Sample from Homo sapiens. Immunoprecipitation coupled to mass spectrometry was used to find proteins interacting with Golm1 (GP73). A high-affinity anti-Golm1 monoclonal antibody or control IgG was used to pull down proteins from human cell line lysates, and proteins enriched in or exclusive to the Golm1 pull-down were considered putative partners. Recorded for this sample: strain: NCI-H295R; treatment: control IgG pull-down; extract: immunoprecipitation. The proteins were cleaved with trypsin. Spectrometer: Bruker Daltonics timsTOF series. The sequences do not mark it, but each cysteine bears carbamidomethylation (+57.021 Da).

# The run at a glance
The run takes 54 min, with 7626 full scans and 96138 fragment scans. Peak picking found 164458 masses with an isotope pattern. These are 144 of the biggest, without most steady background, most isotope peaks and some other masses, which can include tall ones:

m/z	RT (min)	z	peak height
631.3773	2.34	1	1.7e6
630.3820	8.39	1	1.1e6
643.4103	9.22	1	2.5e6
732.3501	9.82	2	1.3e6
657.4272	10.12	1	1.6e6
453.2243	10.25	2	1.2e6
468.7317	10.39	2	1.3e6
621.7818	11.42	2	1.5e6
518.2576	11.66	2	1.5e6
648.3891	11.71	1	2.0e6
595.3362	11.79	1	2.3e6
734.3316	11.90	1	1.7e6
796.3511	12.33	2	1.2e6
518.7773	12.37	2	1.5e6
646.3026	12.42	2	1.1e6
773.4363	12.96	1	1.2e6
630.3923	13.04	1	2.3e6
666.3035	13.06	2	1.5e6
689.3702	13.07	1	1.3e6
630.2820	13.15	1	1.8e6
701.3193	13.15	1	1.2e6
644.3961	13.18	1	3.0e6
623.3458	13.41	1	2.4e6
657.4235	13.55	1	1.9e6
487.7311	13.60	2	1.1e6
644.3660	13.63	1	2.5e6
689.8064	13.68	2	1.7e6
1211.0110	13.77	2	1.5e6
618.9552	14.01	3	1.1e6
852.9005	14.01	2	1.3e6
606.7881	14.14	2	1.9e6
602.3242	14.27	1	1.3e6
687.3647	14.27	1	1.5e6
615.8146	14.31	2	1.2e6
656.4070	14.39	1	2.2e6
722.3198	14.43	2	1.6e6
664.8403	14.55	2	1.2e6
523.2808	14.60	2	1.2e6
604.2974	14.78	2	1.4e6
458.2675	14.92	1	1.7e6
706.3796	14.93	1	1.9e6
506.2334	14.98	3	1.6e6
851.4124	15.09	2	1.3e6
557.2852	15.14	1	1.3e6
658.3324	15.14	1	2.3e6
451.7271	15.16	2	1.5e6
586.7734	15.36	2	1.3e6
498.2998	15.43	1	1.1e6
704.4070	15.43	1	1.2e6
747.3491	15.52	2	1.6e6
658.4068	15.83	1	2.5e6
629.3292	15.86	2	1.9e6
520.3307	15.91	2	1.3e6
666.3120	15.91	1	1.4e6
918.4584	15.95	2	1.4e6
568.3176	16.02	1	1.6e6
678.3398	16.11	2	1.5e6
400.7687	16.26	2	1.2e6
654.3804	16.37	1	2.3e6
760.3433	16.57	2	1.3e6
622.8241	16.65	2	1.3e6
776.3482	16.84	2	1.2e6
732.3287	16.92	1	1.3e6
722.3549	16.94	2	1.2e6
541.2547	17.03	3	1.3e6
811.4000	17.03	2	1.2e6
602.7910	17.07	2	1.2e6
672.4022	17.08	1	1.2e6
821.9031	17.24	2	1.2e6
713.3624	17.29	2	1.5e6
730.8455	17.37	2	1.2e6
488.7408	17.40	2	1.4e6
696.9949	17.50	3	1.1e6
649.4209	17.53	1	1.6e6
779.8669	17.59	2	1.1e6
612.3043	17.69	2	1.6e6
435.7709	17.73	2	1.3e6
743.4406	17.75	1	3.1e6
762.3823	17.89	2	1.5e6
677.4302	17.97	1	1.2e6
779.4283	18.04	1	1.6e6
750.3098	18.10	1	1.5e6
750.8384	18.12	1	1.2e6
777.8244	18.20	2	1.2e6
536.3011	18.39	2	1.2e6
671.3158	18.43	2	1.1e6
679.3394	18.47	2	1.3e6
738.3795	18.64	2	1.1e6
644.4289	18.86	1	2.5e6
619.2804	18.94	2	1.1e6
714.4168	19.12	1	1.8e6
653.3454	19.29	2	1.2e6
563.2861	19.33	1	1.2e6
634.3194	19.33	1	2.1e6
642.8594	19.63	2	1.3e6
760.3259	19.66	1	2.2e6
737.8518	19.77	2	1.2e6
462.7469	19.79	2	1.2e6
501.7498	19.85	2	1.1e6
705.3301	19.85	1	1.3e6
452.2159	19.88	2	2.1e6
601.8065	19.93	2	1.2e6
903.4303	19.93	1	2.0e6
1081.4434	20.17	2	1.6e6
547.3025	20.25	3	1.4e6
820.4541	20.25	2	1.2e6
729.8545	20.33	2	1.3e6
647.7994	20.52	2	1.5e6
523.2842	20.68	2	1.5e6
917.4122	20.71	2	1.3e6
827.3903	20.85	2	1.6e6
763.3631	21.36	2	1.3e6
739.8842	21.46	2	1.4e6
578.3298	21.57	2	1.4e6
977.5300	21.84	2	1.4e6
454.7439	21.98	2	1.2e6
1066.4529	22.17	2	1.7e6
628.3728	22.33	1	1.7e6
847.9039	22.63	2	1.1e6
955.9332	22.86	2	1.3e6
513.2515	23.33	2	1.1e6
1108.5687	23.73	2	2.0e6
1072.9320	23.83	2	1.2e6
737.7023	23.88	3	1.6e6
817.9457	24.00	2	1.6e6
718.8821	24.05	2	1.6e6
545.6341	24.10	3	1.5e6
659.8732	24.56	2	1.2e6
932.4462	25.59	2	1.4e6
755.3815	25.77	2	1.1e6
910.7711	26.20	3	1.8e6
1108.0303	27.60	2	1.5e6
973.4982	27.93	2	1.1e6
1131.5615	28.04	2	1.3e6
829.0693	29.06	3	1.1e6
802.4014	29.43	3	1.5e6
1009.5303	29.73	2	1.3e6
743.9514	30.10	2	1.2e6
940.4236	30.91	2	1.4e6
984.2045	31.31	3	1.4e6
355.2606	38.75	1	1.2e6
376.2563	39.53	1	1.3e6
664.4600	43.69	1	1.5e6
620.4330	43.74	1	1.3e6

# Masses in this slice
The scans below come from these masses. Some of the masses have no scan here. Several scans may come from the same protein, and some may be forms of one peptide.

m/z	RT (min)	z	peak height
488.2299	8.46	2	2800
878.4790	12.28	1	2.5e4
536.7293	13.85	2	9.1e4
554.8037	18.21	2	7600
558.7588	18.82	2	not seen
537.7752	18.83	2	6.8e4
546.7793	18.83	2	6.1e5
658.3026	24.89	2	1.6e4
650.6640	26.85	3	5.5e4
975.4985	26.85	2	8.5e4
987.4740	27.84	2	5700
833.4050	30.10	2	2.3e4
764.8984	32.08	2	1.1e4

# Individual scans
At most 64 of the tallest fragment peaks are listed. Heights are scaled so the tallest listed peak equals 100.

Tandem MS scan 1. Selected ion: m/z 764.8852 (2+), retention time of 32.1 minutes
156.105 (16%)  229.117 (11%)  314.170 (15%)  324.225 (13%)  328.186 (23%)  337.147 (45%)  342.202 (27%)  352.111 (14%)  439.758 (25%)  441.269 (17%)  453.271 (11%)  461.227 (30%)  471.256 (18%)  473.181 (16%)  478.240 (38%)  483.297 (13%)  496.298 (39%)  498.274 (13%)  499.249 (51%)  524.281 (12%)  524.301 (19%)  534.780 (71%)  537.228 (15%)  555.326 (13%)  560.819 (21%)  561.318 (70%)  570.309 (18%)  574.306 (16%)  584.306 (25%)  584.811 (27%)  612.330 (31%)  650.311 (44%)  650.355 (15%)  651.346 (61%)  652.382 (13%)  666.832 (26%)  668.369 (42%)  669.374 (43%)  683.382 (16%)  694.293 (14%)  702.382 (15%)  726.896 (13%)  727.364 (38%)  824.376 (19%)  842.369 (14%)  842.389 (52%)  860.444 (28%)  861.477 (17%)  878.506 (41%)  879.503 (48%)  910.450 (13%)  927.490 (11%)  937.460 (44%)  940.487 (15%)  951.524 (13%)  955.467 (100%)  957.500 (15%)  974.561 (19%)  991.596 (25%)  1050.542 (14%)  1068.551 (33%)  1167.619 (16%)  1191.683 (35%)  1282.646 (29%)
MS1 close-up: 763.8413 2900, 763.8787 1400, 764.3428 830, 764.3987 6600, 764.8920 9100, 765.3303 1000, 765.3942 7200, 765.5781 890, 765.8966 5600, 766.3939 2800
Fragment ions: 229.117 y2-H2O | 328.186 internal LVD | 342.202 internal DLL | 441.269 internal DLLV | 471.256 a4 | 499.249 b4 | 574.306 y5 | 612.330 b5 | 669.374 y6-H2O | 727.364 b6 | 824.376 b7-H2O | 842.389 b7 | 937.460 b8-H2O | 955.467 b8 | 1050.542 b9-H2O | 1068.551 b9 | 1167.619 b10 | 1282.646 b11
Putative IDs:
1. LQQELDDLLVDLD (99%)

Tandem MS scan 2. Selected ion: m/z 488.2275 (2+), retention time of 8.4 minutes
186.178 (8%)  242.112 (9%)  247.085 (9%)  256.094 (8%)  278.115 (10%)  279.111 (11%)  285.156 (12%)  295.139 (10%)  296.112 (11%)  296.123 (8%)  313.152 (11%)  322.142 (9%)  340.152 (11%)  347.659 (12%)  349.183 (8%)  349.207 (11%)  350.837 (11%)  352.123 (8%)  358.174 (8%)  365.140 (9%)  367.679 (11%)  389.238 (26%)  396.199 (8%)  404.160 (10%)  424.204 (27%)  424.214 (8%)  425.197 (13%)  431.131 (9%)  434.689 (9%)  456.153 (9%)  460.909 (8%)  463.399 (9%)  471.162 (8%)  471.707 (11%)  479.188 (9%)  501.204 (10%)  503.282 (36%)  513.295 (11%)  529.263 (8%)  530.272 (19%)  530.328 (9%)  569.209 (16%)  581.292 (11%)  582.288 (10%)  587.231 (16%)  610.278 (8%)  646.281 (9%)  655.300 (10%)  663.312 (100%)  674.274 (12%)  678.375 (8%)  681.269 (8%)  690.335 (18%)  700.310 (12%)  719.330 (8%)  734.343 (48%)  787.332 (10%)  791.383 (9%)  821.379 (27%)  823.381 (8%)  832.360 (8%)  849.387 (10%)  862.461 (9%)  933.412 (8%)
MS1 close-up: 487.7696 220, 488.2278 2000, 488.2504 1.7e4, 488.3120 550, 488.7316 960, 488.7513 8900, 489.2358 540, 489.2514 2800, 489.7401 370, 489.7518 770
Fragment ions: 242.112 b2 | 285.156 a3 | 295.139 b3-H2O | 296.123 b3-NH3 | 313.152 b3 | 367.679 y6++ | 389.238 y3 | 456.153 b4-NH3 | 503.282 y4 | 569.209 b5-H2O | 587.231 b5 | 646.281 y5-NH3 | 663.312 y5 | 700.310 b6 | 734.343 y6 | 821.379 y7
Putative IDs:
1. [Delta:H(2)C(2)]-QSACNLEK (90%)

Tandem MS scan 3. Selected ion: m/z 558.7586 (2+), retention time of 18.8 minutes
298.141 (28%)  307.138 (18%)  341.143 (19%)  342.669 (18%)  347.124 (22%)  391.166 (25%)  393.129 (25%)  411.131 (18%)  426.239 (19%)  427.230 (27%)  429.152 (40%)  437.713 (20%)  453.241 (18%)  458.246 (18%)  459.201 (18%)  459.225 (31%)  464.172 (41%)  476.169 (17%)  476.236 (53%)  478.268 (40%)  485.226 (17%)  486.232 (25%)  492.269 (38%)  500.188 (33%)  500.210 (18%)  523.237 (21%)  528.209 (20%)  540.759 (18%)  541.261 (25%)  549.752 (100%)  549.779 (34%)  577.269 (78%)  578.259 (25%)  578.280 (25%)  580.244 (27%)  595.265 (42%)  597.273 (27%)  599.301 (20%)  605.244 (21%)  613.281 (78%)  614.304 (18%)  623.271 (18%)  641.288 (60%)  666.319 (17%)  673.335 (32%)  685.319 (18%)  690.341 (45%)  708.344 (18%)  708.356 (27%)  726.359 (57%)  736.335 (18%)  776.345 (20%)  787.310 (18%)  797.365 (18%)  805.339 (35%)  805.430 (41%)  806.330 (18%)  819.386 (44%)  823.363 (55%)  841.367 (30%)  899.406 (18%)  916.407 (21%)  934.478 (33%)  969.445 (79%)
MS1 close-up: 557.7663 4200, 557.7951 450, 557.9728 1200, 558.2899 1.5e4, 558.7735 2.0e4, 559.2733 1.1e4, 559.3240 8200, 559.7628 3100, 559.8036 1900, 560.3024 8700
Fragment ions: 298.141 y5-H2O++ | 307.138 y5++ | 391.166 b3 | 429.152 y3 | 485.226 y8++ | 486.232 b4-H2O | 500.188 y4 | 549.752 prec-H2O++ | 595.265 y5-H2O | 613.281 y5 | 708.356 y6-H2O | 726.359 y6 | 823.363 b7-H2O | 841.367 b7 | 969.445 y8
Putative IDs:
1. FDQLLAEEK + an aluminium ion in place of three protons (+23.958 Da) (site open) (90%)

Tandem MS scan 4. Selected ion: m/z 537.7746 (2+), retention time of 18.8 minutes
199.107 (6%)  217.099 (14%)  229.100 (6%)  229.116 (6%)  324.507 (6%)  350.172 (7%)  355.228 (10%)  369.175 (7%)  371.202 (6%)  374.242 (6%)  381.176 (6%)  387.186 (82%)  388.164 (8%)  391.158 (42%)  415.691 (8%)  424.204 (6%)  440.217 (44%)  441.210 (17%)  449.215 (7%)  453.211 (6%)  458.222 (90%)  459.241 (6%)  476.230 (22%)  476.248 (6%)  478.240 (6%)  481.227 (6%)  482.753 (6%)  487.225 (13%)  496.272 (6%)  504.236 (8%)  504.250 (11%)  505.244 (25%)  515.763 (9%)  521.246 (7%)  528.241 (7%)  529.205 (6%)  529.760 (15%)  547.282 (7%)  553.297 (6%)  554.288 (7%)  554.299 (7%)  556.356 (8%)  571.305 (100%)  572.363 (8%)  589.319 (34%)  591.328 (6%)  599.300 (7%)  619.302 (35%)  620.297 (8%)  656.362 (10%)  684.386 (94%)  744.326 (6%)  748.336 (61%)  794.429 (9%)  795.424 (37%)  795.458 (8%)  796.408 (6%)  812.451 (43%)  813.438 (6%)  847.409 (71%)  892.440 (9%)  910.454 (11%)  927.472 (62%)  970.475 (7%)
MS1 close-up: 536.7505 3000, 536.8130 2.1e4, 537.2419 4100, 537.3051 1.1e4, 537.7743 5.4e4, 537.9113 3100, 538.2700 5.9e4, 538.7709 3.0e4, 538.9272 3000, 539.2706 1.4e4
Fragment ions: 369.175 y3-H2O | 387.186 y3 | 391.158 b3 | 440.217 y4-H2O | 458.222 y4 | 476.248 a4 | 504.250 b4 | 553.297 y5-H2O | 571.305 y5 | 684.386 y6 | 794.429 y7-H2O | 795.424 y7-NH3 | 812.451 y7 | 910.454 y8-NH3 | 927.472 y8
Putative IDs:
1. FDQLLAE[Dehydrated]EK (45%)
2. FDQLLAEE[Dehydrated]K (45%)
The peaks do not settle the modification site.

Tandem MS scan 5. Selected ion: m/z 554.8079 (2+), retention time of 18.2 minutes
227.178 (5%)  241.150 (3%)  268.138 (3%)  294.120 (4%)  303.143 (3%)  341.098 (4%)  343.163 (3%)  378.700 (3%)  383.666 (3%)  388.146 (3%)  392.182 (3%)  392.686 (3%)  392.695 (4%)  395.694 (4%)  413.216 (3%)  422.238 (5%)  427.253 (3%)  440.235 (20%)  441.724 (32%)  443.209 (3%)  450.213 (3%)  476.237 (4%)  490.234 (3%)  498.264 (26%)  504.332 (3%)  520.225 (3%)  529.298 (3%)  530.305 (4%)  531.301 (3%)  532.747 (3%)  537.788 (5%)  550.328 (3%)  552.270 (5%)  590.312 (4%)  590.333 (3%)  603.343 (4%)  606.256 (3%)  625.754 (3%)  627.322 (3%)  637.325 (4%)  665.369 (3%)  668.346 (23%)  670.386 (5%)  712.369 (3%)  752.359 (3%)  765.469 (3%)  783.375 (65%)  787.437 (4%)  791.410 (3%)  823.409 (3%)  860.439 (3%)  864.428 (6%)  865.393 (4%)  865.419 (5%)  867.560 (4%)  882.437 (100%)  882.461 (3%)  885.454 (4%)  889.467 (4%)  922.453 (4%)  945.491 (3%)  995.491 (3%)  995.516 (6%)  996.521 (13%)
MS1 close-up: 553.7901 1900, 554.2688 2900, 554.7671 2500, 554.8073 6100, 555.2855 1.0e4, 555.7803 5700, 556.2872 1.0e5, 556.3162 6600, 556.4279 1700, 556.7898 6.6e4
Fragment ions: 227.178 b2 | 440.235 y3 | 441.724 y7++ | 443.209 internal VDLD | 498.264 y8++ | 668.346 y5 | 783.375 y6 | 864.428 y7-H2O | 865.419 y7-NH3 | 882.437 y7 | 995.516 y8
Putative IDs:
1. LLVDLDHQR (99%)

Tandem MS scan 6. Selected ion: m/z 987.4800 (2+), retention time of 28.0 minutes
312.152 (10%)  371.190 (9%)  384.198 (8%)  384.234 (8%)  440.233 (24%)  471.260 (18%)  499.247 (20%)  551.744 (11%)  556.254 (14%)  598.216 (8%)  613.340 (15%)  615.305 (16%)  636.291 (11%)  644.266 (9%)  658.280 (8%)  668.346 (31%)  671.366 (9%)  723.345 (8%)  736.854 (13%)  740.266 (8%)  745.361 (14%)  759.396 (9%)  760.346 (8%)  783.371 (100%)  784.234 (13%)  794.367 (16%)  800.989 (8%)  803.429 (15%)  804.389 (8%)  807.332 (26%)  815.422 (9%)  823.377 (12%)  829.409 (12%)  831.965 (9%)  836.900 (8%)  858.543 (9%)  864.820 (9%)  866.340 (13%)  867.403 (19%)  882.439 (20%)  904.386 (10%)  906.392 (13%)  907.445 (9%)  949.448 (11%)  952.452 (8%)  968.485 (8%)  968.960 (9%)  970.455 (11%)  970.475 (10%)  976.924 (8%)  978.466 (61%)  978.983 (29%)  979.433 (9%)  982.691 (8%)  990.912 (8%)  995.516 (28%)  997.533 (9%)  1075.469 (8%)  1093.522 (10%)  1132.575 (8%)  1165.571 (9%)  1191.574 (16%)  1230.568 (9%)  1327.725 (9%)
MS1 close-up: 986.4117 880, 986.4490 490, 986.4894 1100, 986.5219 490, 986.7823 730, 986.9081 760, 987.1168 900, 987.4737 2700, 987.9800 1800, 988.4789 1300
Fragment ions: 371.190 internal QEL | 440.233 y3 | 499.247 b4 | 668.346 y5 | 783.371 y6 | 794.367 y13-NH3++ | 866.340 b7 | 882.439 y7 | 978.466 prec-H2O++ | 979.433 b8 | 995.516 y8 | 1075.469 b9-NH3 | 1191.574 b10
Putative IDs:
1. LQQELDDLLVDLDHQR plus an aluminium ion in place of three protons (+23.958 Da), site not determined (40%)

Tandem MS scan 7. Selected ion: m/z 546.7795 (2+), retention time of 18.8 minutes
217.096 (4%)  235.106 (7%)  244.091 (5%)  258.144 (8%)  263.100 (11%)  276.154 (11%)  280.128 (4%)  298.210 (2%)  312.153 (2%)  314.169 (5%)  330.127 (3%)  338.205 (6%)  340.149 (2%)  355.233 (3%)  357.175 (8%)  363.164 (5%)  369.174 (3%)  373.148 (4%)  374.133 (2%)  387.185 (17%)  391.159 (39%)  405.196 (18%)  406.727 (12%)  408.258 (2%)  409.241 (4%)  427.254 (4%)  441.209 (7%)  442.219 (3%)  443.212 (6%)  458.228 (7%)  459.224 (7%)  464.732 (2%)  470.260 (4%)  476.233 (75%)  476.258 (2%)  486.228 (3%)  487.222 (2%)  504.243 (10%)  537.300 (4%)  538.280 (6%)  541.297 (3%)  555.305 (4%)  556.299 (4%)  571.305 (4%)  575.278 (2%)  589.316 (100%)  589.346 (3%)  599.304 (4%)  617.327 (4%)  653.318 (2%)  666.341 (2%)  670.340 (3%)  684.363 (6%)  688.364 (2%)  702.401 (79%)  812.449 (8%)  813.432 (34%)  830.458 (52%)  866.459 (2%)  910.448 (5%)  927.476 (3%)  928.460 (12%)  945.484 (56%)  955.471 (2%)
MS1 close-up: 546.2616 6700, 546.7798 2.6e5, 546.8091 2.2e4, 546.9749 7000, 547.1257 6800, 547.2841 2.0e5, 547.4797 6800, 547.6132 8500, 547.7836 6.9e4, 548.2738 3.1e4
Against scan 3, the neutral mass is about 23.96 Da lighter. The peaks in common include scan 3's b3. Shifted by that mass: scan 3's y3 to 405.196, y4 to 476.233, y5 to 589.316, y6 to 702.401, y8 to 945.484.
Fragment ions: 235.106 a2 | 244.091 internal DQ | 258.144 y2-H2O | 263.100 b2 | 276.154 y2 | 298.210 internal LLA | 314.169 internal LAE | 330.127 internal AEE | 355.233 internal QLL | 357.175 internal DQL | 363.164 a3 | 373.148 b3-H2O | 374.133 b3-NH3 | 387.185 y3-H2O | 391.159 b3 | 405.196 y3 | 406.727 y7-H2O++ | 427.254 internal LLAE | 443.212 internal LAEE | 464.732 y8-NH3++ | 470.260 internal DQLL | 476.233 y4 | 486.228 b4-H2O | 487.222 b4-NH3 | 504.243 b4 | 571.305 y5-H2O | 589.316 y5 | 617.327 b5 | 688.364 b6 | 702.401 y6 | 812.449 y7-H2O | 813.432 y7-NH3 | 830.458 y7 | 927.476 y8-H2O | 928.460 y8-NH3 | 945.484 y8
Putative IDs:
1. FDQLLAEEK (99%)

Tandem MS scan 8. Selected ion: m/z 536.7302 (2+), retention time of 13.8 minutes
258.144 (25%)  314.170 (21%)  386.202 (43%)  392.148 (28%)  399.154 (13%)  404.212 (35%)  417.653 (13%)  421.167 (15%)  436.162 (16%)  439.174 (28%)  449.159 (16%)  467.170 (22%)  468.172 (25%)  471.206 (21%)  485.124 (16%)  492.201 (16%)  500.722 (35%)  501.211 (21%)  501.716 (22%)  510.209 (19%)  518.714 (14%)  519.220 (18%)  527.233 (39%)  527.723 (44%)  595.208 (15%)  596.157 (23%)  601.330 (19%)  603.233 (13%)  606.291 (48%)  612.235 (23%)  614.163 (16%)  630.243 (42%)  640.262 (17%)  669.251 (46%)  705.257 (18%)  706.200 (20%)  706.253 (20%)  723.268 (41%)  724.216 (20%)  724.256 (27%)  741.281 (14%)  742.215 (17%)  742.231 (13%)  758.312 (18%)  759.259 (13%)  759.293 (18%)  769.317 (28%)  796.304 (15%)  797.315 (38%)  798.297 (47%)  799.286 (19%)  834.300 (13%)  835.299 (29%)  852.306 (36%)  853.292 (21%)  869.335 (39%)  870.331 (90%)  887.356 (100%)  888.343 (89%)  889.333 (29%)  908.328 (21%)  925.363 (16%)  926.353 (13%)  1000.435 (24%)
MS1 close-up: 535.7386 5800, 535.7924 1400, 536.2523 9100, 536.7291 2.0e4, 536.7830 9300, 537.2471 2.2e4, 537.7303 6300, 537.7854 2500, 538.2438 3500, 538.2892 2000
Fragment ions: 258.144 y2-NH3 | 314.170 b3 | 386.202 y3-H2O | 404.212 y3 | 436.162 y7-NH3++ | 439.174 a4 | 449.159 b4-H2O | 467.170 b4 | 485.124 internal EE[Cation:Al]AM | 492.201 y8-H2O++ | 501.211 y8++ | 501.716 y8++ 13C | 527.723 prec-H2O++ | 606.291 y5 | 669.251 b6 | 741.281 y6-H2O | 759.293 y6 | 798.297 b7 | 870.331 y7-H2O | 888.343 y7 | 908.328 b8-H2O | 926.353 b8
Putative IDs:
1. ALEEAMEQK, carrying an aluminium ion in place of three protons (+23.958 Da) at an undetermined site (90%)

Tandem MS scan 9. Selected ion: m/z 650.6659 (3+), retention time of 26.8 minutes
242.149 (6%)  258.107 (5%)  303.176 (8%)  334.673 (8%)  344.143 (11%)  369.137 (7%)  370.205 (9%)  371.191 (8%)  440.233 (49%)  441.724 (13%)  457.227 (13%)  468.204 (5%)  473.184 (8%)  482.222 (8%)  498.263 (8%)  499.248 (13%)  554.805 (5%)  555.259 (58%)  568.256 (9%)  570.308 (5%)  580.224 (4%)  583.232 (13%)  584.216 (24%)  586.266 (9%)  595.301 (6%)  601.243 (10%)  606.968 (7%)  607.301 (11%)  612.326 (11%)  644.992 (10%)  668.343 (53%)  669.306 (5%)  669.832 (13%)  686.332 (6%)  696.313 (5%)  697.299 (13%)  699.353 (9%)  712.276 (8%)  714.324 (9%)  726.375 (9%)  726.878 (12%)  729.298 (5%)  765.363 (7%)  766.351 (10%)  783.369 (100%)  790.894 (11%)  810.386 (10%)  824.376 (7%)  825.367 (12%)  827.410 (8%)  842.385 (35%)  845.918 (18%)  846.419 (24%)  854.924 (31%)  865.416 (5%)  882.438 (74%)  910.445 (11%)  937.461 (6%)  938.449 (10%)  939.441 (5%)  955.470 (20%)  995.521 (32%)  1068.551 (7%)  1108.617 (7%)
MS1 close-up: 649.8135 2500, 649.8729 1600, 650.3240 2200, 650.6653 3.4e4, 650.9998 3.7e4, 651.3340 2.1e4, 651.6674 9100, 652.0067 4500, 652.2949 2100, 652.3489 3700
Against scan 1, this peptide measures about 421.22 Da heavier. The peaks in common include that scan's b4, b5, b7, b8 and b9. Moved by the same mass: that scan's y5 to 995.521 (y8 here).
Fragment ions: 242.149 b2 | 258.107 internal QE | 303.176 y2 | 334.673 y5++ | 344.143 internal LDD | 370.205 b3 | 371.191 internal QEL | 440.233 y3 | 441.724 y7++ | 457.227 internal LDDL | 473.184 internal ELDD | 482.222 b4-NH3 | 498.263 y8++ | 499.248 b4 | 554.805 y9++ | 555.259 y4 | 595.301 b5-NH3 | 612.326 b5 | 644.992 prec-NH3+++ | 668.343 y5 | 669.832 y11++ | 726.375 y12++ | 726.878 y12++ 13C | 765.363 y6-H2O | 783.369 y6 | 790.894 y13++ | 824.376 b7-H2O | 842.385 b7 | 845.918 y14-H2O++ | 846.419 y14-H2O++ 13C | 854.924 y14++ | 865.416 y7-NH3 | 882.438 y7 | 910.445 y15-NH3++ | 937.461 b8-H2O | 938.449 b8-NH3 | 955.470 b8 | 995.521 y8 | 1068.551 b9
Putative IDs:
1. LQQELDDLLVDLDHQR (99%)

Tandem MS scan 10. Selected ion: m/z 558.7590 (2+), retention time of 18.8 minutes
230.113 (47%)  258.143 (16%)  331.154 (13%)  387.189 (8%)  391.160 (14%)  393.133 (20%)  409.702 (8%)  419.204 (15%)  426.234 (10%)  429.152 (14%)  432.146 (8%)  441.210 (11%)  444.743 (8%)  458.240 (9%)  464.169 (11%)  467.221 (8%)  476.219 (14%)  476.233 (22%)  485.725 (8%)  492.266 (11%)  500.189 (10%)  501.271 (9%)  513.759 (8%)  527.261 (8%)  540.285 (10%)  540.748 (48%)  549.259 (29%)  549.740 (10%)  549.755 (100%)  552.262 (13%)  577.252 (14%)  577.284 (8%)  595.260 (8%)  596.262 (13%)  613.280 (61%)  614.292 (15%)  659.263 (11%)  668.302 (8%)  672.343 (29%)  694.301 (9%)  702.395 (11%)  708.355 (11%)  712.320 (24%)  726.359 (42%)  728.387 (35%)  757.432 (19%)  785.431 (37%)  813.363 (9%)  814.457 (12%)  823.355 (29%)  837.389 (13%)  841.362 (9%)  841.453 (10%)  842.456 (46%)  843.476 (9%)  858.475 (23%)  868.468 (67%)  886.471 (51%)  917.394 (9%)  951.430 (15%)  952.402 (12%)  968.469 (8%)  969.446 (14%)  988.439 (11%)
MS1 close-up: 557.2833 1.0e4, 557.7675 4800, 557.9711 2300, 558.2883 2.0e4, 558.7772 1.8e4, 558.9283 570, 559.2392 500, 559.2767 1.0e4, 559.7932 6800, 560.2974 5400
Fragment ions: -
Putative IDs: none found

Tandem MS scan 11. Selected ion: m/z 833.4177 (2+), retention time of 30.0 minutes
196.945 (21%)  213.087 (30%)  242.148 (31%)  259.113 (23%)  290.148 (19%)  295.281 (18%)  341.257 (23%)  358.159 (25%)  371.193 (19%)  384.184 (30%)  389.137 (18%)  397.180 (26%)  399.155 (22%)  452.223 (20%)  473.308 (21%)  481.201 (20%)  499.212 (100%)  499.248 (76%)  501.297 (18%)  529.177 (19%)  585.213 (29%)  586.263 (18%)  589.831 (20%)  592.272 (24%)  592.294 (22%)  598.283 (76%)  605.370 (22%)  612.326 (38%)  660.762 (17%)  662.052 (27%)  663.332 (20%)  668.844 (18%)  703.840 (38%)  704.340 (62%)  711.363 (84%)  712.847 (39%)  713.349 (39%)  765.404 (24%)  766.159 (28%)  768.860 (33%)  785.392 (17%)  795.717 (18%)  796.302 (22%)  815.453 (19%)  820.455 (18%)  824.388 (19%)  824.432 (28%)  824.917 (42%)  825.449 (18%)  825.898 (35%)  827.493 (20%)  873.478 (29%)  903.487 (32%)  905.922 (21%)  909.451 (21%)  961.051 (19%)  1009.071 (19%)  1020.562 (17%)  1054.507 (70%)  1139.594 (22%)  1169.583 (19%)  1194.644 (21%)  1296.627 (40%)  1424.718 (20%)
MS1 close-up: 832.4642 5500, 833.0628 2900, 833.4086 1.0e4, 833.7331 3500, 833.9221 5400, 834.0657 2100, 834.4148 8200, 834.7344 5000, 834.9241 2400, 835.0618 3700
Against scan 1, this peptide measures about 137.06 Da heavier. Recurring here: that scan's b4 and b5. Moved by the same mass: scan 1's y5 to 711.363 (y6 here).
Fragment ions: 242.148 b2 | 358.159 internal ELD | 371.193 internal QEL | 384.184 y3 | 481.201 y4-H2O | 499.212 y4 | 499.248 b4 | 598.283 y5 | 612.326 b5 | 703.840 y12-H2O++ | 704.340 y12-NH3++ | 711.363 y6 | 712.847 y12++ | 713.349 y12++ 13C | 824.388 b7-H2O | 824.432 y7 | 824.917 prec-NH3++ | 1054.507 y9 | 1296.627 y11
Putative IDs:
1. LQQELDDLLVDLDH (99%)

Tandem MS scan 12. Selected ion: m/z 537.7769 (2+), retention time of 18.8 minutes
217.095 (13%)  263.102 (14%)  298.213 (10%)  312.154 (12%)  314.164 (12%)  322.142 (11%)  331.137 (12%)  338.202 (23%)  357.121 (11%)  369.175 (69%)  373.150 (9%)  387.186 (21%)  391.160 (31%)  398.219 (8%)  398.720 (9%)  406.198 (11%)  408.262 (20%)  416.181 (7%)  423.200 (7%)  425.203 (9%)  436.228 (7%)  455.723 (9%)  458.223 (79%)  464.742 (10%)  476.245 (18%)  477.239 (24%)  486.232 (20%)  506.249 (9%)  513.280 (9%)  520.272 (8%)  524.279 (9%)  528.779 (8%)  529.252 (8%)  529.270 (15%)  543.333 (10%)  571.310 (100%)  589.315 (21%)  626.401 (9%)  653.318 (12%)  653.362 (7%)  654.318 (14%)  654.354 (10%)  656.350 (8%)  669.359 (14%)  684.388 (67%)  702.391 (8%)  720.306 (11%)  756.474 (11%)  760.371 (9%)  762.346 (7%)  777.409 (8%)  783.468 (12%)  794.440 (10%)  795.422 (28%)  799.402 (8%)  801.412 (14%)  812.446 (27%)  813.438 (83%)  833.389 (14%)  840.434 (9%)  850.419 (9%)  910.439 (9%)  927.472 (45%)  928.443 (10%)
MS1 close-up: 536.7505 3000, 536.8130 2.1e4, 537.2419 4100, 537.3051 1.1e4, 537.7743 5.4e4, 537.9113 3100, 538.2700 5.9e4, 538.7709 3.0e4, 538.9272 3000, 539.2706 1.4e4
Fragment ions: 263.102 b2 | 298.213 internal LLA | 369.175 y3-H2O | 373.150 b3-H2O | 387.186 y3 | 391.160 b3 | 398.219 y7-NH3++ | 425.203 internal LAE[Dehydrated]E | 455.723 y8-NH3++ | 458.223 y4 | 486.232 b4-H2O | 528.779 prec-H2O++ | 529.270 prec-NH3++ | 571.310 y5 | 684.388 y6 | 794.440 y7-H2O | 795.422 y7-NH3 | 799.402 b7 | 812.446 y7 | 910.439 b8-H2O | 927.472 y8 | 928.443 b8
Putative IDs:
1. FDQLLAE[Dehydrated]EK (50%)
2. FDQLLAEE[Dehydrated]K (40%)
The peaks do not settle the modification site.

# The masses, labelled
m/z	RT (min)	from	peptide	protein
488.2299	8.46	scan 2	[Delta:H(2)C(2)]-QSACNLEK	MYH9
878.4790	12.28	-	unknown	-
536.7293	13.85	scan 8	ALEEAMEQK, carrying an aluminium ion in place of three protons (+23.958 Da) at an undetermined site	MYH9
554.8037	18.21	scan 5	LLVDLDHQR	MYH9
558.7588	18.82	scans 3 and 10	FDQLLAEEK, carrying an aluminium ion in place of three protons (+23.958 Da) at an undetermined site	MYH9 (or a close relative)
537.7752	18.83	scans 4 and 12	FDQLLAE[Dehydrated]EK (site uncertain)	MYH9 (or a close relative)
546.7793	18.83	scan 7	FDQLLAEEK	MYH9 (or a close relative)
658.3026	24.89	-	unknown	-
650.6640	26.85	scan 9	LQQELDDLLVDLDHQR	MYH9
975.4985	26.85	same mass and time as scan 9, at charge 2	LQQELDDLLVDLDHQR	MYH9
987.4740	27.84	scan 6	LQQELDDLLVDLDHQR + an aluminium ion in place of three protons (+23.958 Da) (site open) (only a guess)	MYH9, if the peptide is right
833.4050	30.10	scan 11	LQQELDDLLVDLDH	MYH9
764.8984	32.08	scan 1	LQQELDDLLVDLD	MYH9

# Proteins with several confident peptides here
- Scans 1, 2, 3, 4, 5, 7, 8, 9, 11 and 12: 7 peptides of Myosin-9 (MYH9, P35579). These scans cover residues 1418-1441, 1446-1454 and 1484-1492 of its 1960 residues. 1 of the peptides could also come from a close relative. Scan 6 may belong here too.